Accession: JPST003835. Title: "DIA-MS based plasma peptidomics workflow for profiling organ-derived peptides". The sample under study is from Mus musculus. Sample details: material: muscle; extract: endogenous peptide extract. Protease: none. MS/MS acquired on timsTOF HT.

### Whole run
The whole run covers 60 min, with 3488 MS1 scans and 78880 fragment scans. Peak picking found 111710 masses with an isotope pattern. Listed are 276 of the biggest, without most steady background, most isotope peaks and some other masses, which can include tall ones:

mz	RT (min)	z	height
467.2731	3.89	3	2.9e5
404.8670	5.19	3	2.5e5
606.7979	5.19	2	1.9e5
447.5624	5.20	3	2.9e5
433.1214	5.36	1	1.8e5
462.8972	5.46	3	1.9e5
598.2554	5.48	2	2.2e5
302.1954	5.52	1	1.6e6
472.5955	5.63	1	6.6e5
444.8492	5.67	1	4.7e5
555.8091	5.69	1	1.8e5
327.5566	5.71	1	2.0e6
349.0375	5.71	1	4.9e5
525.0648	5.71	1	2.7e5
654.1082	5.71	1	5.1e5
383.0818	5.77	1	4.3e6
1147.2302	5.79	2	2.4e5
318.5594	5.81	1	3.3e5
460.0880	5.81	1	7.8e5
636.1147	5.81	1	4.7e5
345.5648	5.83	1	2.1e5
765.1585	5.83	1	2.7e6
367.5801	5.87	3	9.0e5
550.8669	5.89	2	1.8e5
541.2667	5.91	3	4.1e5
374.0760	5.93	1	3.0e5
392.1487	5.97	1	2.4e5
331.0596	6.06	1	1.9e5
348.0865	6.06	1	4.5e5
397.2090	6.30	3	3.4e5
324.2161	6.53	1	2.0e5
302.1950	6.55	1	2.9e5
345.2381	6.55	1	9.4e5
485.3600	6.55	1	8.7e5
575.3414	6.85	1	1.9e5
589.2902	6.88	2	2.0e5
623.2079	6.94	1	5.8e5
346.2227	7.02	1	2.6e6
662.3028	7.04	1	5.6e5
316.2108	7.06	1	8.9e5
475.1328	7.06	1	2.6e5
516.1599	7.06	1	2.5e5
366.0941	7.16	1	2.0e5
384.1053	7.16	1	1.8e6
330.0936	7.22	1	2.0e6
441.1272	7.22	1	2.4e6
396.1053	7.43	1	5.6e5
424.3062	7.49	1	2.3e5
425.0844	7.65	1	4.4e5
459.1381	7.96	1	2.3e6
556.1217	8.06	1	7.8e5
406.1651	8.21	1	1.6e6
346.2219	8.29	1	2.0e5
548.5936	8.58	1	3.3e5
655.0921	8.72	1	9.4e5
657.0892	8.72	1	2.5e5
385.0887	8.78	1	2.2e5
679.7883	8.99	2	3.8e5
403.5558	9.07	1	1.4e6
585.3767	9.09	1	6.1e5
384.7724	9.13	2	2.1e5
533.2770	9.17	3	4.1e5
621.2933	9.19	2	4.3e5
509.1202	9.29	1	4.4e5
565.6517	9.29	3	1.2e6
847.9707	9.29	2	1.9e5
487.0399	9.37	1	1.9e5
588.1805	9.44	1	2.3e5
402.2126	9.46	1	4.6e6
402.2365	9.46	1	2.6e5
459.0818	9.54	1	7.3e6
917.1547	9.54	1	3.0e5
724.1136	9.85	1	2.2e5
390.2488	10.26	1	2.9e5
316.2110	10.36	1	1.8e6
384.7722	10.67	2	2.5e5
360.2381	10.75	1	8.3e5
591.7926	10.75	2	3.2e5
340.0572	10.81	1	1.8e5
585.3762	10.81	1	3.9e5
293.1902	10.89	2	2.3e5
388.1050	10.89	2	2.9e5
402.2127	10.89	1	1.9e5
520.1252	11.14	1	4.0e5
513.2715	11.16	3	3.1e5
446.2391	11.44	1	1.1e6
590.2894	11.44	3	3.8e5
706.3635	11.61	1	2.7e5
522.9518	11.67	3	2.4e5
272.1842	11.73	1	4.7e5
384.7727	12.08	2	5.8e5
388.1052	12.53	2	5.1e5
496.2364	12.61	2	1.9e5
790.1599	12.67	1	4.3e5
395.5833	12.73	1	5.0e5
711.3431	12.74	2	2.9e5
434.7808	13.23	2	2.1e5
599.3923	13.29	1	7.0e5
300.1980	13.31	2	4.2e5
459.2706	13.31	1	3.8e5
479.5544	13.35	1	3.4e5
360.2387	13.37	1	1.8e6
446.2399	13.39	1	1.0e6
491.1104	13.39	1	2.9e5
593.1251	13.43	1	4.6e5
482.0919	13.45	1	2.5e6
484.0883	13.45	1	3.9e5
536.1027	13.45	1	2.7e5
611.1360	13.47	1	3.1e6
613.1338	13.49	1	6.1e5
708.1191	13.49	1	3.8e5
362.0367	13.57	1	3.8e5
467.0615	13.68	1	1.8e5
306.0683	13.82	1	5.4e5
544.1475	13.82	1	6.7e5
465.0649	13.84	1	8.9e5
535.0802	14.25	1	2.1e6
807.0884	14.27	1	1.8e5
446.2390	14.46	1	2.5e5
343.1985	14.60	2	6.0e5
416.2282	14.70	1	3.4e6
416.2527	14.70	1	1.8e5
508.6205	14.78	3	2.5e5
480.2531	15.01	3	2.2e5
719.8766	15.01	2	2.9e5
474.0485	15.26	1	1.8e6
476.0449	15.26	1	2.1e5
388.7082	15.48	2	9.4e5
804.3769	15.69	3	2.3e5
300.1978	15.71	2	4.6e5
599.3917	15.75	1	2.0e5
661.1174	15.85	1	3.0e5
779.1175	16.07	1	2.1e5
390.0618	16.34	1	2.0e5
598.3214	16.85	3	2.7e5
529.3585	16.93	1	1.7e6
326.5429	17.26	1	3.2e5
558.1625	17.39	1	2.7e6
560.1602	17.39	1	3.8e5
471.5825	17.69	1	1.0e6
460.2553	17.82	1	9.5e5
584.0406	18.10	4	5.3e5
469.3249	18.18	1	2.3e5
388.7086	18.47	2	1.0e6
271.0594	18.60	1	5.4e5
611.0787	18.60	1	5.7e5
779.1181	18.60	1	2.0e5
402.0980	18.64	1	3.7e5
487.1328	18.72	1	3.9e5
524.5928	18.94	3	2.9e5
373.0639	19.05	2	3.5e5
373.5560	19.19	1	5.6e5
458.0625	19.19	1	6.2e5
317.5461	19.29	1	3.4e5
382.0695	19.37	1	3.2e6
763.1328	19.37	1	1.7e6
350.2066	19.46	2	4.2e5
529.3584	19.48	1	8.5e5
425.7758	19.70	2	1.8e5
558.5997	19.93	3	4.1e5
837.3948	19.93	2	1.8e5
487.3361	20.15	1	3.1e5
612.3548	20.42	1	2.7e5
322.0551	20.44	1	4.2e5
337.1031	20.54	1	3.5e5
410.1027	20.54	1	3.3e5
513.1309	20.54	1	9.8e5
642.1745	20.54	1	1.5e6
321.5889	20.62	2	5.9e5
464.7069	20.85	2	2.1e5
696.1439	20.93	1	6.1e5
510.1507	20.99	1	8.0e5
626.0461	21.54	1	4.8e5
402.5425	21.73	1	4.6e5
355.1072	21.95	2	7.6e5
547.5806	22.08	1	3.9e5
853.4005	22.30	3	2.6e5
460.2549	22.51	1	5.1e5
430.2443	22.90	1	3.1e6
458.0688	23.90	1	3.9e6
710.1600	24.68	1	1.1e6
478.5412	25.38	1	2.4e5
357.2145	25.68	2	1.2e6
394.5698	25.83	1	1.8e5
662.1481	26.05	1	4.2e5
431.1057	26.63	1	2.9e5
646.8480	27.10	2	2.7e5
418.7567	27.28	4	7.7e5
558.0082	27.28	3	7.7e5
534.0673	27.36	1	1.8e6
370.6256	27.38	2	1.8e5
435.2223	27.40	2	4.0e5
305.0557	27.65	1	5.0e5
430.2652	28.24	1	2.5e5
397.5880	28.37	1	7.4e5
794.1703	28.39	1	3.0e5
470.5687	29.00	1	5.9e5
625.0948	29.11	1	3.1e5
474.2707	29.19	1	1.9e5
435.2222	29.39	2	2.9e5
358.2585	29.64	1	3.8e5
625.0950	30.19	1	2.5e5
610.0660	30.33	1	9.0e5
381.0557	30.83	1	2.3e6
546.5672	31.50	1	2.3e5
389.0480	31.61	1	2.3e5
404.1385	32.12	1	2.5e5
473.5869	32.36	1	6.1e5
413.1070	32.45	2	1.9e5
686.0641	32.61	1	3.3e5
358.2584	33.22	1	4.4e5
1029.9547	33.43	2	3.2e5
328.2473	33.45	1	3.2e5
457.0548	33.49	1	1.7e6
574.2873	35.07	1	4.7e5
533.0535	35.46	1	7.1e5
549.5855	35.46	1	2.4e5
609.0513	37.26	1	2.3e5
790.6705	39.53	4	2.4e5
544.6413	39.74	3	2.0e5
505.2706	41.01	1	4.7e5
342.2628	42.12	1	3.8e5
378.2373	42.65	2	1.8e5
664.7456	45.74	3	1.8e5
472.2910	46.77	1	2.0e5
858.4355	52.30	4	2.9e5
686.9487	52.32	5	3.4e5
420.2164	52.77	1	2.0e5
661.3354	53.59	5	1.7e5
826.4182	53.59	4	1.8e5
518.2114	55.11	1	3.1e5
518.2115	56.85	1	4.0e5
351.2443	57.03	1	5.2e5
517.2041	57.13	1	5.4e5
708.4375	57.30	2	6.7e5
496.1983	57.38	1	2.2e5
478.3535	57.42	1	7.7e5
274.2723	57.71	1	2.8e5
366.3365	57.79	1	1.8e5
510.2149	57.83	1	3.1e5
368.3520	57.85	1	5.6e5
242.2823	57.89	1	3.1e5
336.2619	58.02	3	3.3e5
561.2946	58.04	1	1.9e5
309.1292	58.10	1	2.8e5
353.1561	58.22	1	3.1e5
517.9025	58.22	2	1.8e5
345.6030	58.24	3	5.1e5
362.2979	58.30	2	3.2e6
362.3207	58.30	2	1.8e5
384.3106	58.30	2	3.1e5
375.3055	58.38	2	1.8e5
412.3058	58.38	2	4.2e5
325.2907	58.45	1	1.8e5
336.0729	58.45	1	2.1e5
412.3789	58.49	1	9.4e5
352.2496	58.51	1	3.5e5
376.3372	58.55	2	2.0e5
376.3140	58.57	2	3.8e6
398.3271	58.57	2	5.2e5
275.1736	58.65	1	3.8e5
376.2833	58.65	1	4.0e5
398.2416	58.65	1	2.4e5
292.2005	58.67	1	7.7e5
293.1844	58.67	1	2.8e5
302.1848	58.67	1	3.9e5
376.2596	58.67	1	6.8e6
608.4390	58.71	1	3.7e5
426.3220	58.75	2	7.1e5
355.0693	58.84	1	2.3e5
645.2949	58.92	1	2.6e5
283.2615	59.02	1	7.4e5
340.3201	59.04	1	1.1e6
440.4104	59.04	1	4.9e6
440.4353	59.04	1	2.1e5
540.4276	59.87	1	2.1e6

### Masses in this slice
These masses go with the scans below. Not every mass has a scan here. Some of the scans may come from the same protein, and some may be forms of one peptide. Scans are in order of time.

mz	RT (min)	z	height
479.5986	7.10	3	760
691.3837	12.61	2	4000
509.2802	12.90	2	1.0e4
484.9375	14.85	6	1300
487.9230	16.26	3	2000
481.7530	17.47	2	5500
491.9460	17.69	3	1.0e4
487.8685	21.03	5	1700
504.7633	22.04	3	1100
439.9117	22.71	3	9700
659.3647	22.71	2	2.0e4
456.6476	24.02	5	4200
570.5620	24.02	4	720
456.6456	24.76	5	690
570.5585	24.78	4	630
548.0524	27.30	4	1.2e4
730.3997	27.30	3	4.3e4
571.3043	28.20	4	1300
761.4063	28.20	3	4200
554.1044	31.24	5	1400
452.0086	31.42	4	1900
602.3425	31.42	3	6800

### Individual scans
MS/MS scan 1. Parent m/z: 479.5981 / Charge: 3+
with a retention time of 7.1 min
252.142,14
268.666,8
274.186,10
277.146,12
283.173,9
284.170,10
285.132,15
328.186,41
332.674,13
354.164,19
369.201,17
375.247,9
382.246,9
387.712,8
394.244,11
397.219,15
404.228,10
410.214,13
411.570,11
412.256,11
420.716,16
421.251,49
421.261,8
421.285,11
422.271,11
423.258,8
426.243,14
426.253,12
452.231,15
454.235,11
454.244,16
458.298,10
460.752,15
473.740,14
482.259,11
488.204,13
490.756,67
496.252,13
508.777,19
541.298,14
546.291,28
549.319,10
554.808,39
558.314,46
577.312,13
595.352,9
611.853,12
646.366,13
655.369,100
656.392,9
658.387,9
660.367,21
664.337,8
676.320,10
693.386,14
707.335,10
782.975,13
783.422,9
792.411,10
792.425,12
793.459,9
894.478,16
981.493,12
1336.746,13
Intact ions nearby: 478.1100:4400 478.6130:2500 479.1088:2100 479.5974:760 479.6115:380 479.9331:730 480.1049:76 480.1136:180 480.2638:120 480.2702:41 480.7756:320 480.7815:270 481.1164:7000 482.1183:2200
First choice: TNLKSTHPHFVR (confident)
Protein: Myosin-4 (Myh4, Q5SX39)
Peak annotations: 274.186 -> y2; 285.132 -> internal-HF; 328.186 -> y5^2; 404.228 -> y3-NH3; 421.251 -> y3; 454.244 -> internal-KSTH; 490.756 -> y8^2; 508.777 -> b9^2; 541.298 -> y4-NH3; 546.291 -> y9-NH3^2; 554.808 -> y9^2; 558.314 -> y4; 655.369 -> y5; 792.425 -> y6

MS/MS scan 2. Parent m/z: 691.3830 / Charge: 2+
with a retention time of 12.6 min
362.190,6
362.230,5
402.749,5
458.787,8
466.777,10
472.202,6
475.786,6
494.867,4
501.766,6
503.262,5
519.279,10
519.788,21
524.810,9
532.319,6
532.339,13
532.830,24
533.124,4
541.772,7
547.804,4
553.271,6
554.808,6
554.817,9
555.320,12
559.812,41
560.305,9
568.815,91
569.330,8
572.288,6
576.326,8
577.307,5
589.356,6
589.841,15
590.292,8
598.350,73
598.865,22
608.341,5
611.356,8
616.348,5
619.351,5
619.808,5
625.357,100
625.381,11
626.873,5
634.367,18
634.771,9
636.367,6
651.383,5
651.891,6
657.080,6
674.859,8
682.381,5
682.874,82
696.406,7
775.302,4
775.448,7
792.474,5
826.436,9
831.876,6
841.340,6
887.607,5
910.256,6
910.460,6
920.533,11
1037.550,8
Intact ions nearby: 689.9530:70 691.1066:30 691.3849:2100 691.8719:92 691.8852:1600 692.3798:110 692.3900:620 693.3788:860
First choice: ADFKQRYKVLN (confident)
Protein: Myosin-4 (Myh4, Q5SX39) (or a close relative)
Peak annotations: 519.279 -> b8^2; 524.810 -> y8^2; 559.812 -> b9-H2O^2; 560.305 -> b9-NH3^2; 568.815 -> b9^2; 572.288 -> b5-H2O; 576.326 -> internal-KQRY; 589.841 -> y9-NH3^2; 590.292 -> b5; 598.350 -> y9^2; 616.348 -> b10-H2O^2; 619.351 -> y5-NH3; 625.357 -> b10^2; 636.367 -> y5; 682.381 -> p-H2O^2; 682.874 -> p-NH3^2; 775.448 -> y6-NH3; 792.474 -> y6; 920.533 -> y7; 1037.550 -> b8

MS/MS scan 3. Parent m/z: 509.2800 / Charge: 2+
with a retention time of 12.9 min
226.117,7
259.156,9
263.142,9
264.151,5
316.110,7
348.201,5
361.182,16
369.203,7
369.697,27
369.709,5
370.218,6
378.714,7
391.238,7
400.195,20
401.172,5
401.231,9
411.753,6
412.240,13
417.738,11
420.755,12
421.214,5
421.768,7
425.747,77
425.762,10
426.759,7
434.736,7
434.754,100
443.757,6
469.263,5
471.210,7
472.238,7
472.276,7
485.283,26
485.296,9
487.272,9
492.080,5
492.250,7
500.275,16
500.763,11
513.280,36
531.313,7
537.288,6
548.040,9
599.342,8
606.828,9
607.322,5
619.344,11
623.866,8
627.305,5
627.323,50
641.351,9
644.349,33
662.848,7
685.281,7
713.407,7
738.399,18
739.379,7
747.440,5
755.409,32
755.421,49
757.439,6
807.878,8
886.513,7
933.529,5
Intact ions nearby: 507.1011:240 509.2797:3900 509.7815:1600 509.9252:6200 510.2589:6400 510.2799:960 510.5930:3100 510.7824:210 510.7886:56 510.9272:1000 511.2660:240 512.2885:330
First choice: RENLNKLM (confident)
Protein: Myosin-4 (Myh4, Q5SX39) (or a close relative)
Peak annotations: 263.142 -> y2; 369.203 -> b6-H2O^2; 369.697 -> b6-NH3^2; 391.238 -> y3; 400.195 -> b3; 425.747 -> b7-H2O^2; 434.754 -> b7^2; 485.283 -> a4; 487.272 -> y4-H2O; 500.275 -> p-H2O^2; 500.763 -> p-NH3^2; 513.280 -> b4; 627.323 -> b5; 738.399 -> b6-NH3; 755.421 -> b6

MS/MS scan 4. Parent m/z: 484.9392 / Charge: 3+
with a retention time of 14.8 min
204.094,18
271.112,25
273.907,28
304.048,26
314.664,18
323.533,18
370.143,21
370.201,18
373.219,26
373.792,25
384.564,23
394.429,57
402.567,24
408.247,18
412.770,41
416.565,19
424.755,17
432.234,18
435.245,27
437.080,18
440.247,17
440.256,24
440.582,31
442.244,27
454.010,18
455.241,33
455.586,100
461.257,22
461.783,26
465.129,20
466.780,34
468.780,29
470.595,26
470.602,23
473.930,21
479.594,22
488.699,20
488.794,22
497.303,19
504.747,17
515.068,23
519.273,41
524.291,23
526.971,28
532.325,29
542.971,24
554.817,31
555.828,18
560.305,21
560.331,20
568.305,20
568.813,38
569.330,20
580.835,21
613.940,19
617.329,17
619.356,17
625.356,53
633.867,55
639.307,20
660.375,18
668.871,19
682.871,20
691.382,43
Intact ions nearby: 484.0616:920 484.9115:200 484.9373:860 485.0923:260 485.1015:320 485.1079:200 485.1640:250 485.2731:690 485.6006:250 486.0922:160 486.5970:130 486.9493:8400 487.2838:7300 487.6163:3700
Relative to scan 2, the neutral mass is about 71.04 Da heavier. Shared peaks include that scan's b8^2, b9^2 and b10^2. Moved by the same mass, divided by the ion's charge: scan 2's y8^2 to 560.331 (y9^2 here), y9^2 to 633.867 (y10^2 here).
First choice: ADFKQRYKVLNA (confident)
Protein: Myosin-4 (Myh4, Q5SX39) (or a close relative)
Peak annotations: 204.094 -> y2; 455.241 -> b7^2; 461.257 -> y11^3; 519.273 -> b8^2; 560.305 -> b9-NH3^2; 560.331 -> y9^2; 568.813 -> b9^2; 625.356 -> b10^2; 633.867 -> y10^2; 682.871 -> y11-NH3^2; 691.382 -> y11^2

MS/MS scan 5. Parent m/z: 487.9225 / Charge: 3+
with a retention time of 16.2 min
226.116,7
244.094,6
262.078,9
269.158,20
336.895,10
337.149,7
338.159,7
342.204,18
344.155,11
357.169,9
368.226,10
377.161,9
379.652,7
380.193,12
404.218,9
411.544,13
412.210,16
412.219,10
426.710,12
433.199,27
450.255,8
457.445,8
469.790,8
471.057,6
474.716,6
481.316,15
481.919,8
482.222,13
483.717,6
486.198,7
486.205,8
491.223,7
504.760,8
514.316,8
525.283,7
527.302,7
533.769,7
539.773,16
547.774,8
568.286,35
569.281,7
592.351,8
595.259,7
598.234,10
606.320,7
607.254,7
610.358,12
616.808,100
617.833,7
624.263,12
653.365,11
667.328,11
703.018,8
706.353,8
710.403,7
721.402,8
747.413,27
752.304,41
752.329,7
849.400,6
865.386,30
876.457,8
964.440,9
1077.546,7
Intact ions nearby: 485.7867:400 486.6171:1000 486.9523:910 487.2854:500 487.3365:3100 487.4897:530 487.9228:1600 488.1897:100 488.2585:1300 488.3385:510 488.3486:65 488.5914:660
First choice: KTPGAMEHELVLH (confident)
Protein: Myosin-4 (Myh4, Q5SX39) (or a close relative)
Peak annotations: 269.158 -> y2; 342.204 -> internal-ELV; 368.226 -> y3; 380.193 -> internal-HEL; 411.544 -> y11^3; 426.710 -> b8^2; 481.316 -> y4; 481.919 -> p-H2O^3; 482.222 -> b9-H2O^2; 486.205 -> internal-PGAME; 491.223 -> b9^2; 539.773 -> y9^2; 547.774 -> b10^2; 568.286 -> y10^2; 569.281 -> b6-NH3; 592.351 -> y5-H2O; 610.358 -> y5; 616.808 -> y11^2; 667.328 -> y12^2; 747.413 -> y6; 876.457 -> y7

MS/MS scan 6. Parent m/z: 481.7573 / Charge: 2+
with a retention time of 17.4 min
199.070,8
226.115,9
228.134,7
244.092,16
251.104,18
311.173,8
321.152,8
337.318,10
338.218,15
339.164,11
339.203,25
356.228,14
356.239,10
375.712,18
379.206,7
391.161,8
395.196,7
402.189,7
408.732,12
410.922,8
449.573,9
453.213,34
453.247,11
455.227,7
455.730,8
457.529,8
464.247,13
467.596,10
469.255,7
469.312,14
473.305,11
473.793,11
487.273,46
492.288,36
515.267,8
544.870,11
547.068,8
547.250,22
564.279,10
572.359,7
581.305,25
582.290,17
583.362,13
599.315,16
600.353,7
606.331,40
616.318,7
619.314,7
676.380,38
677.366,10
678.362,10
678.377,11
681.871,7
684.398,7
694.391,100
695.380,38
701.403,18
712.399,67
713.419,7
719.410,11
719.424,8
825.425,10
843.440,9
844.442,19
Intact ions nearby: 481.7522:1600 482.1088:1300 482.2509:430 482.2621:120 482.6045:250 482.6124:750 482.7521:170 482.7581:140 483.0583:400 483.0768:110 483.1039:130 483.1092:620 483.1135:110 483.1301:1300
First choice: ENLNKLMT (fairly confident)
Protein: Myosin-4 (Myh4, Q5SX39) (or a close relative)
Peak annotations: 228.134 -> internal-NL; 244.092 -> b2; 251.104 -> y2; 339.164 -> b3-H2O; 356.228 -> internal-LNK; 453.213 -> b4-H2O; 469.312 -> internal-LNKL; 487.273 -> internal-NKLM; 492.288 -> y4; 581.305 -> b5-H2O; 582.290 -> b5-NH3; 599.315 -> b5; 606.331 -> y5; 694.391 -> b6-H2O; 695.380 -> b6-NH3; 701.403 -> y6-H2O; 712.399 -> b6; 719.410 -> y6; 825.425 -> b7-H2O; 843.440 -> b7

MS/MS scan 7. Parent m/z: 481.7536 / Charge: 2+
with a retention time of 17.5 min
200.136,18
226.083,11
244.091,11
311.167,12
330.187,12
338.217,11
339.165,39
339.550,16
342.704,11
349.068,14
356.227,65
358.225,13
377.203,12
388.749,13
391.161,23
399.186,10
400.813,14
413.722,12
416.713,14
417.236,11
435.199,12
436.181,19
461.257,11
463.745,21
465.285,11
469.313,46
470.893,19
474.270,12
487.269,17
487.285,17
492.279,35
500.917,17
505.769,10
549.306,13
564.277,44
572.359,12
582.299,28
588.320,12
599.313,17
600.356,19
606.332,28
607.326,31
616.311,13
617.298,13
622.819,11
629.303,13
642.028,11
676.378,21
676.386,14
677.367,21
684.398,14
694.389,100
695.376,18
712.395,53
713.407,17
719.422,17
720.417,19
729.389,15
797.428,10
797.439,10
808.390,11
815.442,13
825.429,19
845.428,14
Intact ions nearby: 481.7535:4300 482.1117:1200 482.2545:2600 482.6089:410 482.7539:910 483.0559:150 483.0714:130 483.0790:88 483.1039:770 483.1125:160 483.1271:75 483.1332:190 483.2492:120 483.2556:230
Same precursor as scan 6 and at about the same time. The peaks in common include scan 6's b2, b5, b6, y4, y5 and y6.
First choice: ENLNKLMT (confident)
Protein: Myosin-4 (Myh4, Q5SX39) (or a close relative)
Peak annotations: 226.083 -> b2-H2O; 244.091 -> b2; 339.165 -> b3-H2O; 356.227 -> internal-LNK; 417.236 -> y7^2; 469.313 -> internal-LNKL; 474.270 -> y4-H2O; 487.269 -> internal-NKLM; 492.279 -> y4; 582.299 -> b5-NH3; 588.320 -> y5-H2O; 599.313 -> b5; 606.332 -> y5; 684.398 -> a6; 694.389 -> b6-H2O; 695.376 -> b6-NH3; 712.395 -> b6; 719.422 -> y6; 815.442 -> y7-H2O; 825.429 -> b7-H2O

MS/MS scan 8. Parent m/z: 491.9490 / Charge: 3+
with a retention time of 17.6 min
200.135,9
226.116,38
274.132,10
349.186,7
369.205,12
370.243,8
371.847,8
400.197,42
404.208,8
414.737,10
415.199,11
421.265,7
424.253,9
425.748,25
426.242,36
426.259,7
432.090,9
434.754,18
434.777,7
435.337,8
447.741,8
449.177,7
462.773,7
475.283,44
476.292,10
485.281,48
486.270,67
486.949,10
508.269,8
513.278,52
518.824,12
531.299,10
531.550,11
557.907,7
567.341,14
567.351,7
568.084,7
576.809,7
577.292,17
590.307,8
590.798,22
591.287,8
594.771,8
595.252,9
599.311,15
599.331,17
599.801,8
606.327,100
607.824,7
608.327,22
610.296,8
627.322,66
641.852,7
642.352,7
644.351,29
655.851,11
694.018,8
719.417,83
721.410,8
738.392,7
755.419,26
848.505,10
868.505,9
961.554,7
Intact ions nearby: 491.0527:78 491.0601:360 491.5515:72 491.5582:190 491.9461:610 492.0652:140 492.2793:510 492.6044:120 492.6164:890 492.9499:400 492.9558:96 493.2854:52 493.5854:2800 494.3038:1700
Compared with scan 3, this peptide measures about 456.28 Da heavier. Shared peaks include scan 3's b3, b4, b5, b6 and b7^2. Moved by the same mass: that scan's y2 to 719.417 (y6 here).
First choice: RENLNKLMTNLK (confident)
Protein: Myosin-4 (Myh4, Q5SX39) (or a close relative)
Peak annotations: 369.205 -> b6-H2O^2; 400.197 -> b3; 424.253 -> y7^2; 425.748 -> b7-H2O^2; 426.242 -> b7-NH3^2; 434.754 -> b7^2; 475.283 -> y4; 485.281 -> a4; 486.270 -> p-NH3^3; 513.278 -> b4; 599.311 -> b10-NH3^2; 599.331 -> a5; 606.327 -> y5; 607.824 -> b10^2; 610.296 -> b5-NH3; 627.322 -> b5; 655.851 -> b11-NH3^2; 719.417 -> y6; 738.392 -> b6-NH3; 755.419 -> b6; 868.505 -> b7; 961.554 -> y8

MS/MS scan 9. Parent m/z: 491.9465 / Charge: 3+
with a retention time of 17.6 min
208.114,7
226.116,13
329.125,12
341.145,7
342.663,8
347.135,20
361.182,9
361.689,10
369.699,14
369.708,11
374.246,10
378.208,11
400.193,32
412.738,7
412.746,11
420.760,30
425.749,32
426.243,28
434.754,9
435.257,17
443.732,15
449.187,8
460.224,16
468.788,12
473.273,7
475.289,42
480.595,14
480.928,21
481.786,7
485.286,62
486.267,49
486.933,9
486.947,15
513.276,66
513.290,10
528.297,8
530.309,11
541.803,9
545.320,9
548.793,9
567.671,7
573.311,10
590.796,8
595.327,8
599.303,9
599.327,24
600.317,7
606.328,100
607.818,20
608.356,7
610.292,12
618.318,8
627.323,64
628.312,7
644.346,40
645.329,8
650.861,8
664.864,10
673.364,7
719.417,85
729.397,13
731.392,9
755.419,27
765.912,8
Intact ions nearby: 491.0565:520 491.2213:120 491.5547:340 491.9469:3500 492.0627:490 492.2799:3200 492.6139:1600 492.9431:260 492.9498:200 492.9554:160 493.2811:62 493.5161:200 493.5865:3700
The same precursor as scan 8 and at about the same time. The peaks in common include that scan's b4, b5, b6, b7^2, b10^2, y4, y5 and y6.
First choice: RENLNKLMTNLK (confident)
Protein: Myosin-4 (Myh4, Q5SX39) (or a close relative)
Peak annotations: 369.699 -> b6-NH3^2; 374.246 -> y3; 378.208 -> b6^2; 400.193 -> b3; 425.749 -> b7-H2O^2; 426.243 -> b7-NH3^2; 434.754 -> b7^2; 460.224 -> internal-LMTN; 475.289 -> y4; 485.286 -> a4; 486.267 -> p-NH3^3; 513.276 -> b4; 541.803 -> b9-H2O^2; 599.303 -> b10-NH3^2; 599.327 -> a5; 606.328 -> y5; 607.818 -> b10^2; 610.292 -> b5-NH3; 627.323 -> b5; 650.861 -> y11-NH3^2; 719.417 -> y6; 755.419 -> b6

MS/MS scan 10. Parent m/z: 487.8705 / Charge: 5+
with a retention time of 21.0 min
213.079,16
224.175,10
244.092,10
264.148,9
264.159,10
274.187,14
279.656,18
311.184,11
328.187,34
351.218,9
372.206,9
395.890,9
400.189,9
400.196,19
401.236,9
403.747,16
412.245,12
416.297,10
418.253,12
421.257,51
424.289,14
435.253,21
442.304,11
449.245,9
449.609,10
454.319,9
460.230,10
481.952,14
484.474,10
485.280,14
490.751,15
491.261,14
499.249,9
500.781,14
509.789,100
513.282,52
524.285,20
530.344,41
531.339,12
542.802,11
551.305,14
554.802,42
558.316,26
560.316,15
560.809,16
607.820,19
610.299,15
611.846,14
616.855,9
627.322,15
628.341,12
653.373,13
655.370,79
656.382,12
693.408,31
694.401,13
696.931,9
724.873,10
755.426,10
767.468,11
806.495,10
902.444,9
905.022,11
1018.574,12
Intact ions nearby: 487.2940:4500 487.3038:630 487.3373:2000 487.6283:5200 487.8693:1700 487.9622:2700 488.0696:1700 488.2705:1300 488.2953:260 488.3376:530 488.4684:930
Against scan 8, this peptide measures about 961.49 Da heavier. The peaks in common include that scan's b3, b4, b5, b6 and b10^2.
First choice: RENLNKLMTNLKSTHPHFVR (confident)
Protein: Myosin-4 (Myh4, Q5SX39)
Peak annotations: 274.187 -> y2; 279.656 -> y4^2; 328.187 -> y5^2; 400.196 -> b3; 421.257 -> y3; 490.751 -> y8^2; 491.261 -> b8-H2O^2; 513.282 -> b4; 554.802 -> y9^2; 558.316 -> y4; 607.820 -> b10^2; 610.299 -> b5-NH3; 627.322 -> b5; 655.370 -> y5; 755.426 -> b6; 1018.574 -> y17^2
Likely also present: KVLTPDLYNKLR, 3+, precursor 487.29. Ions: 416.297 -> y3; 442.304 -> b4; 530.344 -> y4; 693.408 -> y5; 767.468 -> b7; 806.495 -> y6

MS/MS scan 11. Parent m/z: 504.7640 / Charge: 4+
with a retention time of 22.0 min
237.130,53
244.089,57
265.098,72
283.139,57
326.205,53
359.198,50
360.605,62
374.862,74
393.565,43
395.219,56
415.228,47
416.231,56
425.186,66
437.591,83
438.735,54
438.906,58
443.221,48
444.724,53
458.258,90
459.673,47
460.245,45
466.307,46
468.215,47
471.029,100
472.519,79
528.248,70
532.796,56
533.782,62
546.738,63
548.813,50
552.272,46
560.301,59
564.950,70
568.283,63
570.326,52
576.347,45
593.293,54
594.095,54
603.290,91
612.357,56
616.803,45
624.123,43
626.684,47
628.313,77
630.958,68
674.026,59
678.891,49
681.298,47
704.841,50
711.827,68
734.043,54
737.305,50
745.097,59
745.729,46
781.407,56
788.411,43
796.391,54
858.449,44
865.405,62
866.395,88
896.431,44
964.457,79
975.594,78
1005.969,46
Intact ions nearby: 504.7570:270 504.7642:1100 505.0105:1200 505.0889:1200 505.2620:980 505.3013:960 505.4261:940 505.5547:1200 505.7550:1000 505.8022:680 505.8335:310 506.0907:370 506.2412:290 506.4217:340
First choice: IPNETKTPGAMEHELVLH (doubtful)
Protein: Myosin-4 (Myh4, Q5SX39) (or a close relative), if the peptide is right
Peak annotations: 438.735 -> y7^2; 568.283 -> y10^2; 616.803 -> y11^2; 858.449 -> y7-H2O

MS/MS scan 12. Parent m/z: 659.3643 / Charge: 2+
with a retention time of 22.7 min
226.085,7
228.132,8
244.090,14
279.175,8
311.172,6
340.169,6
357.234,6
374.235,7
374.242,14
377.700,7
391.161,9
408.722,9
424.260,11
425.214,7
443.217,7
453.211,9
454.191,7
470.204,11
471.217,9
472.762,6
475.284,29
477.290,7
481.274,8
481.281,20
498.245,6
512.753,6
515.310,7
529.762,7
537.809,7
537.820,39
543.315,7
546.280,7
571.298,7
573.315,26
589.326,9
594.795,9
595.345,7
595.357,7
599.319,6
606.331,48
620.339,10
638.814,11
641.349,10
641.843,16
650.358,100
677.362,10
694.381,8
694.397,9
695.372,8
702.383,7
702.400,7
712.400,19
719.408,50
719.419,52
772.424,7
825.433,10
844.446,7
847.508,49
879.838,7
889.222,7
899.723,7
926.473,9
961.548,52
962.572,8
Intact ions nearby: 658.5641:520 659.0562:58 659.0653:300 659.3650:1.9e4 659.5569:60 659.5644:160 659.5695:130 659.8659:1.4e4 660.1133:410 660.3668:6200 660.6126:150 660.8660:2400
Compared with scan 9, the neutral mass is about 156.10 Da lighter. Shared peaks include scan 9's y3, y4, y5 and y6. Shifted by that mass, divided by the ion's charge: scan 9's b3 to 244.090 (b2 here), b5 to 471.217 (b4 here), b6 to 599.319 (b5 here), b10^2 to 529.762 (b9^2 here).
First choice: ENLNKLMTNLK (confident)
Protein: Myosin-4 (Myh4, Q5SX39) (or a close relative)
Peak annotations: 226.085 -> b2-H2O; 244.090 -> b2; 374.242 -> y3; 424.260 -> y7^2; 453.211 -> b4-H2O; 454.191 -> b4-NH3; 471.217 -> b4; 472.762 -> y8-NH3^2; 475.284 -> y4; 481.281 -> y8^2; 529.762 -> b9^2; 537.820 -> y9^2; 599.319 -> b5; 606.331 -> y5; 650.358 -> p-H2O^2; 694.381 -> b6-H2O; 695.372 -> b6-NH3; 702.383 -> y6-NH3; 712.400 -> b6; 719.408 -> y6; 825.433 -> b7-H2O; 847.508 -> y7; 926.473 -> b8-H2O; 961.548 -> y8

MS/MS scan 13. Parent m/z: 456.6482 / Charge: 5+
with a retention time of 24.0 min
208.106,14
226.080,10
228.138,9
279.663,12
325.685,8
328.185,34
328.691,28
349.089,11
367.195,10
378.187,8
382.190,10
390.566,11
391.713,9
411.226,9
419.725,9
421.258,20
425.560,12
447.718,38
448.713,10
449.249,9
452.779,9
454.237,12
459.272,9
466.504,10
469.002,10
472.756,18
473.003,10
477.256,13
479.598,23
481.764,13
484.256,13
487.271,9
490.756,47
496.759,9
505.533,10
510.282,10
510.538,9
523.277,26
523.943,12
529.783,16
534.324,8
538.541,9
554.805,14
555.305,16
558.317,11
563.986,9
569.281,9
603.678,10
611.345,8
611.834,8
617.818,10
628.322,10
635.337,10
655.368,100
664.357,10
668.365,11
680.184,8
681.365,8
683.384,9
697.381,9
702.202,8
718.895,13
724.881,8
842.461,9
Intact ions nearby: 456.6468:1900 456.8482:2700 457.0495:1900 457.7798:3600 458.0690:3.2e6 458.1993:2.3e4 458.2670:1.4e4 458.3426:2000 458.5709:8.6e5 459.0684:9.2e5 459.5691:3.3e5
Against scan 10, this peptide measures about 156.11 Da lighter. Shared peaks include scan 10's y3, y4, y4^2, y5, y5^2, y8^2 and y9^2.
First choice: ENLNKLMTNLKSTHPHFVR (confident)
Protein: Myosin-4 (Myh4, Q5SX39)
Peak annotations: 226.080 -> b2-H2O; 279.663 -> y4^2; 328.185 -> y5^2; 382.190 -> internal-PHF; 421.258 -> y3; 472.756 -> b8^2; 479.598 -> y12^3; 487.271 -> internal-NKLM; 490.756 -> y8^2; 523.277 -> y13^3; 554.805 -> y9^2; 555.305 -> y9^2 iso1; 558.317 -> y4; 603.678 -> y15^3; 611.345 -> y10^2; 655.368 -> y5; 668.365 -> y11^2; 718.895 -> y12^2

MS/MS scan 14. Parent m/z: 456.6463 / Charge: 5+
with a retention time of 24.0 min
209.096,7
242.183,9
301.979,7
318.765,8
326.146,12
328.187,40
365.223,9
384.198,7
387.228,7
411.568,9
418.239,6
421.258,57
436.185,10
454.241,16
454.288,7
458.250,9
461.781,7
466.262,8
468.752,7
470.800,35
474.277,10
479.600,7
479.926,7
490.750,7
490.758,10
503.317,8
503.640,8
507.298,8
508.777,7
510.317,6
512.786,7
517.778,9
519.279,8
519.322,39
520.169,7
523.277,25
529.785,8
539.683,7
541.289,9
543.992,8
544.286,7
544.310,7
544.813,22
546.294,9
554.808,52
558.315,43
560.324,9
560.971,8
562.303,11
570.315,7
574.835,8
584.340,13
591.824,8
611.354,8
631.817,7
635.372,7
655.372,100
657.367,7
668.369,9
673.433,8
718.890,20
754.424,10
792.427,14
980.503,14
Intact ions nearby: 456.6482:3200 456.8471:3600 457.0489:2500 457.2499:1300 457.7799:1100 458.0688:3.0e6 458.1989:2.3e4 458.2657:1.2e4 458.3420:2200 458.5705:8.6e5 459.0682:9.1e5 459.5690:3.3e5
The same precursor as scan 13 and at about the same time. Shared peaks include scan 13's y5^2, y8^2, y9^2, y10^2, y11^2, y12^2, y12^3 and y13^3.
First choice: ENLNKLMTNLKSTHPHFVR (confident)
Protein: Myosin-4 (Myh4, Q5SX39)
Peak annotations: 326.146 -> internal-STH; 328.187 -> y5^2; 421.258 -> y3; 454.241 -> internal-KSTH; 474.277 -> internal-KLMT; 479.600 -> y12^3; 490.758 -> y8^2; 523.277 -> y13^3; 541.289 -> y4-NH3; 546.294 -> y9-NH3^2; 554.808 -> y9^2; 558.315 -> y4; 560.971 -> y14^3; 611.354 -> y10^2; 655.372 -> y5; 668.369 -> y11^2; 718.890 -> y12^2; 792.427 -> y6; 980.503 -> y8

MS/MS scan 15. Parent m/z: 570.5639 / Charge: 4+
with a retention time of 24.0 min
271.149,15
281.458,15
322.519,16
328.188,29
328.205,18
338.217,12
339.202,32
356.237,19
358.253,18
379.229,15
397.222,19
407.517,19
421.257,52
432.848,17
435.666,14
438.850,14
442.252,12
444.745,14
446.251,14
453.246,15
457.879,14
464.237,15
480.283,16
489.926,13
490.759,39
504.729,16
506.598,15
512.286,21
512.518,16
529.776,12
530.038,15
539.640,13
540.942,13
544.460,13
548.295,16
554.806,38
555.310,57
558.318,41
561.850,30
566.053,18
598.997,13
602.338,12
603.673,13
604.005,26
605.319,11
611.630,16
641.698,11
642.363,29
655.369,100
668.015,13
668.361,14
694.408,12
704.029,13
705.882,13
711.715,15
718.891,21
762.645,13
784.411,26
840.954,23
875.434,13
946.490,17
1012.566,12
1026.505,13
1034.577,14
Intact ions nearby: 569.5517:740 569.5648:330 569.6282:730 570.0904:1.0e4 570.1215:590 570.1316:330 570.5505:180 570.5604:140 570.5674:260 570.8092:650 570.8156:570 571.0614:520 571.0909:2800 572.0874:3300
Same neutral mass as scan 13, at another charge and at about the same time. Recurring here: that scan's y4, y5, y5^2, y8^2, y9^2, y11^2, y12^2 and y15^3.
First choice: ENLNKLMTNLKSTHPHFVR (fairly confident)
Protein: Myosin-4 (Myh4, Q5SX39)
Peak annotations: 271.149 -> y4-NH3^2; 328.188 -> y5^2; 421.257 -> y3; 464.237 -> b8-NH3^2; 490.759 -> y8^2; 529.776 -> b9^2; 554.806 -> y9^2; 558.318 -> y4; 566.053 -> p-H2O^4; 602.338 -> y10-H2O^2; 603.673 -> y15^3; 604.005 -> y15^3 iso1; 655.369 -> y5; 668.361 -> y11^2; 718.891 -> y12^2; 784.411 -> y13^2; 840.954 -> y14^2

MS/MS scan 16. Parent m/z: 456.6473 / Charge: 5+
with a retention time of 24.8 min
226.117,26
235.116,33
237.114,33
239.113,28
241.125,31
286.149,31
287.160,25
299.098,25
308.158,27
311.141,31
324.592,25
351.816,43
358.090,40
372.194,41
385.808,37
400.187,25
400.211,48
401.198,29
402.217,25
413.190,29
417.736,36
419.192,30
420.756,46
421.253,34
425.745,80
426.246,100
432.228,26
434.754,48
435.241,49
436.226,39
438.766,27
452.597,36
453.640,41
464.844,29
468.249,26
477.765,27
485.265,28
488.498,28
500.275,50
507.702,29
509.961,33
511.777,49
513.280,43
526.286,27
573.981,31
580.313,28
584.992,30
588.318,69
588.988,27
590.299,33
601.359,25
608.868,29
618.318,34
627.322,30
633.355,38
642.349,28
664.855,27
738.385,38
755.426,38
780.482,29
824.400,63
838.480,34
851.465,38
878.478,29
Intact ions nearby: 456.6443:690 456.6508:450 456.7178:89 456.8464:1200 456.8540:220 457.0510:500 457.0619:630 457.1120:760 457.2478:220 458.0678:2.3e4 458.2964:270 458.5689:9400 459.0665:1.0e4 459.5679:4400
Compared with scan 10, this peptide measures about 156.12 Da lighter. The peaks in common include scan 10's b3, b4, b5 and b6.
First choice: RENLNKLMTNLKSTHPHFV (confident)
Protein: Myosin-4 (Myh4, Q5SX39)
Peak annotations: 286.149 -> b2; 372.194 -> a3; 400.187 -> b3; 402.217 -> y3; 425.745 -> b7-H2O^2; 426.246 -> b7-NH3^2; 434.754 -> b7^2; 468.249 -> y8-NH3^2; 500.275 -> b8^2; 513.280 -> b4; 627.322 -> b5; 738.385 -> b6-NH3; 755.426 -> b6; 824.400 -> y7; 851.465 -> b7-NH3

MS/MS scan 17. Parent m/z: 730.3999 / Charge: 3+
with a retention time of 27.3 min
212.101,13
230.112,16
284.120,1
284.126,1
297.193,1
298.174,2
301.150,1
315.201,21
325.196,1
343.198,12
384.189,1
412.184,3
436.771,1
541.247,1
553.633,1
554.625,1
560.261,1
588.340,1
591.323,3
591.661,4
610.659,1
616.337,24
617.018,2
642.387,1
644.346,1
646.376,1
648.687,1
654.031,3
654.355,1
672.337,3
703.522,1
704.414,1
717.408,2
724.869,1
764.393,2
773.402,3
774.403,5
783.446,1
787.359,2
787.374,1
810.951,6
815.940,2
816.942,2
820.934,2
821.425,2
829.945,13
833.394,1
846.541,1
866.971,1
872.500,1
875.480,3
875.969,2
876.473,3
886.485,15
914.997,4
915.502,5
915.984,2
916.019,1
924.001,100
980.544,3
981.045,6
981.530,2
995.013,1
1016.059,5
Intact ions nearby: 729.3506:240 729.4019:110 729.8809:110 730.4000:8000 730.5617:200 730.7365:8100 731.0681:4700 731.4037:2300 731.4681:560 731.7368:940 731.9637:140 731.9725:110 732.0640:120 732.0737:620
First choice: ASAIPEGQFIDSKKASEKLLG (fairly confident)
Protein: Myosin-4 (Myh4, Q5SX39) (or a close relative)
Peak annotations: 212.101 -> b3-H2O; 230.112 -> b3; 284.126 -> internal-PEG; 315.201 -> a4; 343.198 -> b4; 412.184 -> internal-PEGQ; 588.340 -> y11^2; 646.376 -> y6; 654.031 -> y18^3; 672.337 -> internal-PEGQFI; 717.408 -> y7; 810.951 -> y15^2; 815.940 -> b16^2; 866.971 -> y16-NH3^2; 875.480 -> y16^2; 914.997 -> y17-H2O^2; 915.502 -> y17-NH3^2; 924.001 -> y17^2; 980.544 -> y18^2; 981.045 -> y18^2 iso1; 1016.059 -> y19^2

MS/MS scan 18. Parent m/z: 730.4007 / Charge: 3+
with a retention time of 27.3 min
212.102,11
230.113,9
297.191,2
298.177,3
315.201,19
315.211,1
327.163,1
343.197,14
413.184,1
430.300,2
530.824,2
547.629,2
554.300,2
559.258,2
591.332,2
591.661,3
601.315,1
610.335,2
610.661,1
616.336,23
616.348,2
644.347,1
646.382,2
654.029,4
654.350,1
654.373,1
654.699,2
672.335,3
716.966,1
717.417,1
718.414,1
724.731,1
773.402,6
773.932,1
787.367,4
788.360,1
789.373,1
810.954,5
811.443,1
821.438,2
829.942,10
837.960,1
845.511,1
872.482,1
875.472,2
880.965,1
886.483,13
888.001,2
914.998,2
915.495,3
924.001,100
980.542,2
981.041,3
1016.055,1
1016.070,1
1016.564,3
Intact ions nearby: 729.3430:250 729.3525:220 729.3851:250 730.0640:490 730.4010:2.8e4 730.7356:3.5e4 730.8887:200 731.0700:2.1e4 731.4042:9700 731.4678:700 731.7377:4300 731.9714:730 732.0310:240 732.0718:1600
The same precursor as scan 17 and at about the same time. Recurring here: that scan's y6, y7, y15^2, y16^2, y17^2, y18^2, y18^3 and y19^2.
First choice: ASAIPEGQFIDSKKASEKLLG (confident)
Protein: Myosin-4 (Myh4, Q5SX39) (or a close relative)
Peak annotations: 212.102 -> b3-H2O; 230.113 -> b3; 315.201 -> a4; 343.197 -> b4; 430.300 -> y4; 530.824 -> y10^2; 646.382 -> y6; 654.029 -> y18^3; 672.335 -> internal-PEGQFI; 717.417 -> y7; 718.414 -> y13^2; 724.731 -> p-NH3^3; 773.932 -> y14-NH3^2; 810.954 -> y15^2; 845.511 -> y8; 875.472 -> y16^2; 914.998 -> y17-H2O^2; 915.495 -> y17-NH3^2; 924.001 -> y17^2; 980.542 -> y18^2; 981.041 -> y18^2 iso1; 1016.055 -> y19^2; 1016.564 -> y19^2 iso1

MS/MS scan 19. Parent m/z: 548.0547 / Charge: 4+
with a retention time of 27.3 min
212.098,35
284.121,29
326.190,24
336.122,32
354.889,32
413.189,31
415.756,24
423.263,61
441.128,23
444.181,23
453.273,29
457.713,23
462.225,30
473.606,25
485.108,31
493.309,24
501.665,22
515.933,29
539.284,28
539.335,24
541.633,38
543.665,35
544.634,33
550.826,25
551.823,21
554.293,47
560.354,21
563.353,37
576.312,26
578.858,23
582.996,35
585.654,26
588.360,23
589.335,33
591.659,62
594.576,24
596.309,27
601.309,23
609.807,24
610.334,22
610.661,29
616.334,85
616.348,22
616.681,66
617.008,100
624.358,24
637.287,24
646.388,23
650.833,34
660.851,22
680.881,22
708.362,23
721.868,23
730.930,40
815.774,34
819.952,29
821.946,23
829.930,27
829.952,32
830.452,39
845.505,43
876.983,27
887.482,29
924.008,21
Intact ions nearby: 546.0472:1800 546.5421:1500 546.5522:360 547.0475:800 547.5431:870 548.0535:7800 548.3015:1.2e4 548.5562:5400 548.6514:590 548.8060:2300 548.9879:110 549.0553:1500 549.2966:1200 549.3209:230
Same neutral mass as scan 18, in a different charge state and at about the same time. Recurring here: scan 18's y6, y8 and y17^2.
First choice: ASAIPEGQFIDSKKASEKLLG (tentative)
Protein: Myosin-4 (Myh4, Q5SX39) (or a close relative), if the peptide is right
Peak annotations: 423.263 -> y8^2; 616.334 -> y17^3; 646.388 -> y6; 845.505 -> y8; 924.008 -> y17^2

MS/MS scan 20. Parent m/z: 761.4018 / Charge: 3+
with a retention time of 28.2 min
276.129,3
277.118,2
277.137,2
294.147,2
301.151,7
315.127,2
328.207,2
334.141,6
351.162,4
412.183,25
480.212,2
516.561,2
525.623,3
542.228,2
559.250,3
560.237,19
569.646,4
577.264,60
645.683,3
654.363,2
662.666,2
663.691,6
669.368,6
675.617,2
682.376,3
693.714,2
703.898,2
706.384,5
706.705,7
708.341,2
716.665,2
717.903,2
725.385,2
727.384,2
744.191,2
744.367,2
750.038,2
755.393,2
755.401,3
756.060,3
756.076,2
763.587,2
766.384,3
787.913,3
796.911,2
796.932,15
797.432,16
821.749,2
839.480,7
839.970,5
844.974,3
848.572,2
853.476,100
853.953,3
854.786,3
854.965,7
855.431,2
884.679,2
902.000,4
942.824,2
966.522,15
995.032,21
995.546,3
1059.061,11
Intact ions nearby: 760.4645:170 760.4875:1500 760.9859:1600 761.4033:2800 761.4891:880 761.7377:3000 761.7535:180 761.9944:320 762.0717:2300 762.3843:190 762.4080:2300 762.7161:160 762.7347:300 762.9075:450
First choice: ADFKQRYKVLNASAIPEGQF (fairly confident)
Protein: Myosin-4 (Myh4, Q5SX39) (or a close relative)
Peak annotations: 277.118 -> y2-NH3; 294.147 -> y2; 334.141 -> b3; 351.162 -> y3; 412.183 -> internal-PEGQ; 480.212 -> y4; 559.250 -> y5-H2O; 560.237 -> y5-NH3; 577.264 -> y5; 682.376 -> b11^2; 717.903 -> b12^2; 744.367 -> y7-NH3; 755.401 -> p-H2O^3; 796.932 -> b14^2; 797.432 -> b14^2 iso1; 853.476 -> b15^2; 902.000 -> b16^2; 966.522 -> b17^2; 995.032 -> b18^2; 1059.061 -> b19^2

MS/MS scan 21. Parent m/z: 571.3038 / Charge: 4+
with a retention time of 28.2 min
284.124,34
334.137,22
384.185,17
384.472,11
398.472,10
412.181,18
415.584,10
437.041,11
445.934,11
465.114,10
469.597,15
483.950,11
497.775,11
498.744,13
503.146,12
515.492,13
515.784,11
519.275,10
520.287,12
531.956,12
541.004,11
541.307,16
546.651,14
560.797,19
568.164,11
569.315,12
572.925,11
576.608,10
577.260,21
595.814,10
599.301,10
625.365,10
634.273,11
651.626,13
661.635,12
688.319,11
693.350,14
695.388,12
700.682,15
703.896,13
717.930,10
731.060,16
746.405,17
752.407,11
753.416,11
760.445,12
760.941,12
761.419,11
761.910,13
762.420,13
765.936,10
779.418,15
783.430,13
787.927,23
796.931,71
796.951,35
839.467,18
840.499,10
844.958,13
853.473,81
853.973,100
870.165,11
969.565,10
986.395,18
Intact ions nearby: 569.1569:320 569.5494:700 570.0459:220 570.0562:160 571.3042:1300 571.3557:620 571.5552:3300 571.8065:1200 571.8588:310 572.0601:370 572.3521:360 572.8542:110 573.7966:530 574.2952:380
The same neutral mass as scan 20, at another charge and at about the same time. The peaks in common include scan 20's b3, b14^2, b15^2 and y5.
First choice: ADFKQRYKVLNASAIPEGQF (fairly confident)
Protein: Myosin-4 (Myh4, Q5SX39) (or a close relative)
Peak annotations: 284.124 -> internal-PEG; 334.137 -> b3; 412.181 -> internal-PEGQ; 519.275 -> b8^2; 569.315 -> b15^3; 577.260 -> y5; 625.365 -> b10^2; 746.405 -> b6; 752.407 -> b13-H2O^2; 761.419 -> b13^2; 787.927 -> b14-H2O^2; 796.931 -> b14^2; 844.958 -> b15-NH3^2; 853.473 -> b15^2; 853.973 -> b15^2 iso1

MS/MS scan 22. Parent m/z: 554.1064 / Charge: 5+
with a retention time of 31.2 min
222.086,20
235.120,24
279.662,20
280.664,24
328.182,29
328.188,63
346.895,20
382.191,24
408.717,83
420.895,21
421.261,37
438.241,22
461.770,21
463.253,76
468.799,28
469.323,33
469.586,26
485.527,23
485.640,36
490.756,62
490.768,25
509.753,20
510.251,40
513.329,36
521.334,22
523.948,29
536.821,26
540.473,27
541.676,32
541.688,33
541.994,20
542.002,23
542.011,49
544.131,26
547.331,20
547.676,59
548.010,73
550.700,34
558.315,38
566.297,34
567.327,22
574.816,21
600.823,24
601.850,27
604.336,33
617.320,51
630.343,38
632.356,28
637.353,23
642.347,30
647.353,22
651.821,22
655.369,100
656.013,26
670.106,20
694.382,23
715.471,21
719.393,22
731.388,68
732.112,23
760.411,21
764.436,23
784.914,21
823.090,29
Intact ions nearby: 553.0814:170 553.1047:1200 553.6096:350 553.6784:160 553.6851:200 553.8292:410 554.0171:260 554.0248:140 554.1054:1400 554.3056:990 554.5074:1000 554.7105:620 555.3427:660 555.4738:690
Relative to scan 10, this peptide measures about 331.18 Da heavier. Shared peaks include that scan's y3, y4, y4^2, y5, y5^2 and y8^2. Shifted by that mass: that scan's b3 to 731.388 (b6 here).
First choice: ALFRENLNKLMTNLKSTHPHFVR (fairly confident)
Protein: Myosin-4 (Myh4, Q5SX39)
Peak annotations: 279.662 -> y4^2; 328.188 -> y5^2; 382.191 -> internal-PHF; 421.261 -> y3; 438.241 -> y7-H2O^2; 490.756 -> y8^2; 550.700 -> p-NH3^5; 558.315 -> y4; 655.369 -> y5; 731.388 -> b6; 760.411 -> y19^3

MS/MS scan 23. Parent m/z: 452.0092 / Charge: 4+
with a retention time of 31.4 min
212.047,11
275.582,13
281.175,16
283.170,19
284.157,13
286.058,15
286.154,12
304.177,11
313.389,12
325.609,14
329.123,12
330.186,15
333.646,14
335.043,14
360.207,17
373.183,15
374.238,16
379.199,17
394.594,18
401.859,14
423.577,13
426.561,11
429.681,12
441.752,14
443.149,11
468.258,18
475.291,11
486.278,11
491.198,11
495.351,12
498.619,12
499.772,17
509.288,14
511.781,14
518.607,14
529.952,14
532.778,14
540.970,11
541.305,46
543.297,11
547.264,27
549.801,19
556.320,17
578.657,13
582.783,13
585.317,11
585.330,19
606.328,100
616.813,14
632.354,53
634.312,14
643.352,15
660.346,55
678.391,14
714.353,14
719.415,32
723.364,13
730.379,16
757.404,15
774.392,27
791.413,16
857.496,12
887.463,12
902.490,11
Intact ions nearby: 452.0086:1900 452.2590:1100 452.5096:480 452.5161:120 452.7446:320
Against scan 8, the neutral mass is about 331.18 Da heavier. The peaks in common include scan 8's y4, y5 and y6.
First choice: ALFRENLNKLMTNLK (confident)
Protein: Myosin-4 (Myh4, Q5SX39)
Peak annotations: 283.170 -> y7^3; 360.207 -> y6^2; 374.238 -> y3; 475.291 -> y4; 540.970 -> y13^3; 547.264 -> internal-FREN; 578.657 -> y14^3; 606.328 -> y5; 714.353 -> b6-NH3; 719.415 -> y6

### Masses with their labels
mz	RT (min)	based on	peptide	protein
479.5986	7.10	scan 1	TNLKSTHPHFVR	Myh4
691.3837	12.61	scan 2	ADFKQRYKVLN	Myh4 (or a close relative)
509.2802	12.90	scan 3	RENLNKLM	Myh4 (or a close relative)
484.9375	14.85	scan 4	ADFKQRYKVLNA	Myh4 (or a close relative)
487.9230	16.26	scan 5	KTPGAMEHELVLH	Myh4 (or a close relative)
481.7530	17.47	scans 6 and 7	ENLNKLMT	Myh4 (or a close relative)
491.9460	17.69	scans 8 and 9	RENLNKLMTNLK	Myh4 (or a close relative)
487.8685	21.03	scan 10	RENLNKLMTNLKSTHPHFVR	Myh4
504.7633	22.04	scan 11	IPNETKTPGAMEHELVLH (only a guess)	Myh4 (or a close relative), if the peptide is right
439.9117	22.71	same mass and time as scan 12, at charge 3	ENLNKLMTNLK	Myh4 (or a close relative)
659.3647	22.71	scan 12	ENLNKLMTNLK	Myh4 (or a close relative)
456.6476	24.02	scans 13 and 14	ENLNKLMTNLKSTHPHFVR	Myh4
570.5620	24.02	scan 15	ENLNKLMTNLKSTHPHFVR	Myh4
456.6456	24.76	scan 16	RENLNKLMTNLKSTHPHFV	Myh4
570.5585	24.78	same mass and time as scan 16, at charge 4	RENLNKLMTNLKSTHPHFV	Myh4
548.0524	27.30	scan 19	ASAIPEGQFIDSKKASEKLLG (uncertain)	Myh4 (or a close relative), if the peptide is right
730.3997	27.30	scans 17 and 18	ASAIPEGQFIDSKKASEKLLG	Myh4 (or a close relative)
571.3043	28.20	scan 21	ADFKQRYKVLNASAIPEGQF	Myh4 (or a close relative)
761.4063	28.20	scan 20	ADFKQRYKVLNASAIPEGQF	Myh4 (or a close relative)
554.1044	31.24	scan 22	ALFRENLNKLMTNLKSTHPHFVR	Myh4
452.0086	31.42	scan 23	ALFRENLNKLMTNLK	Myh4
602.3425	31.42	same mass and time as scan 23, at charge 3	ALFRENLNKLMTNLK	Myh4

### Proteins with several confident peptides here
- Scans 1, 2, 3, 4, 5, 6, 7, 8, 9, 10, 12, 13, 14, 15, 16, 17, 18, 20, 21, 22 and 23: 15 peptides of Myosin-4 (Myh4, Q5SX39). These scans cover residues 653-675, 683-695 and 720-751 of its 1939 residues. 9 of the peptides could also come from a close relative. Scans 11 and 19 may belong here too.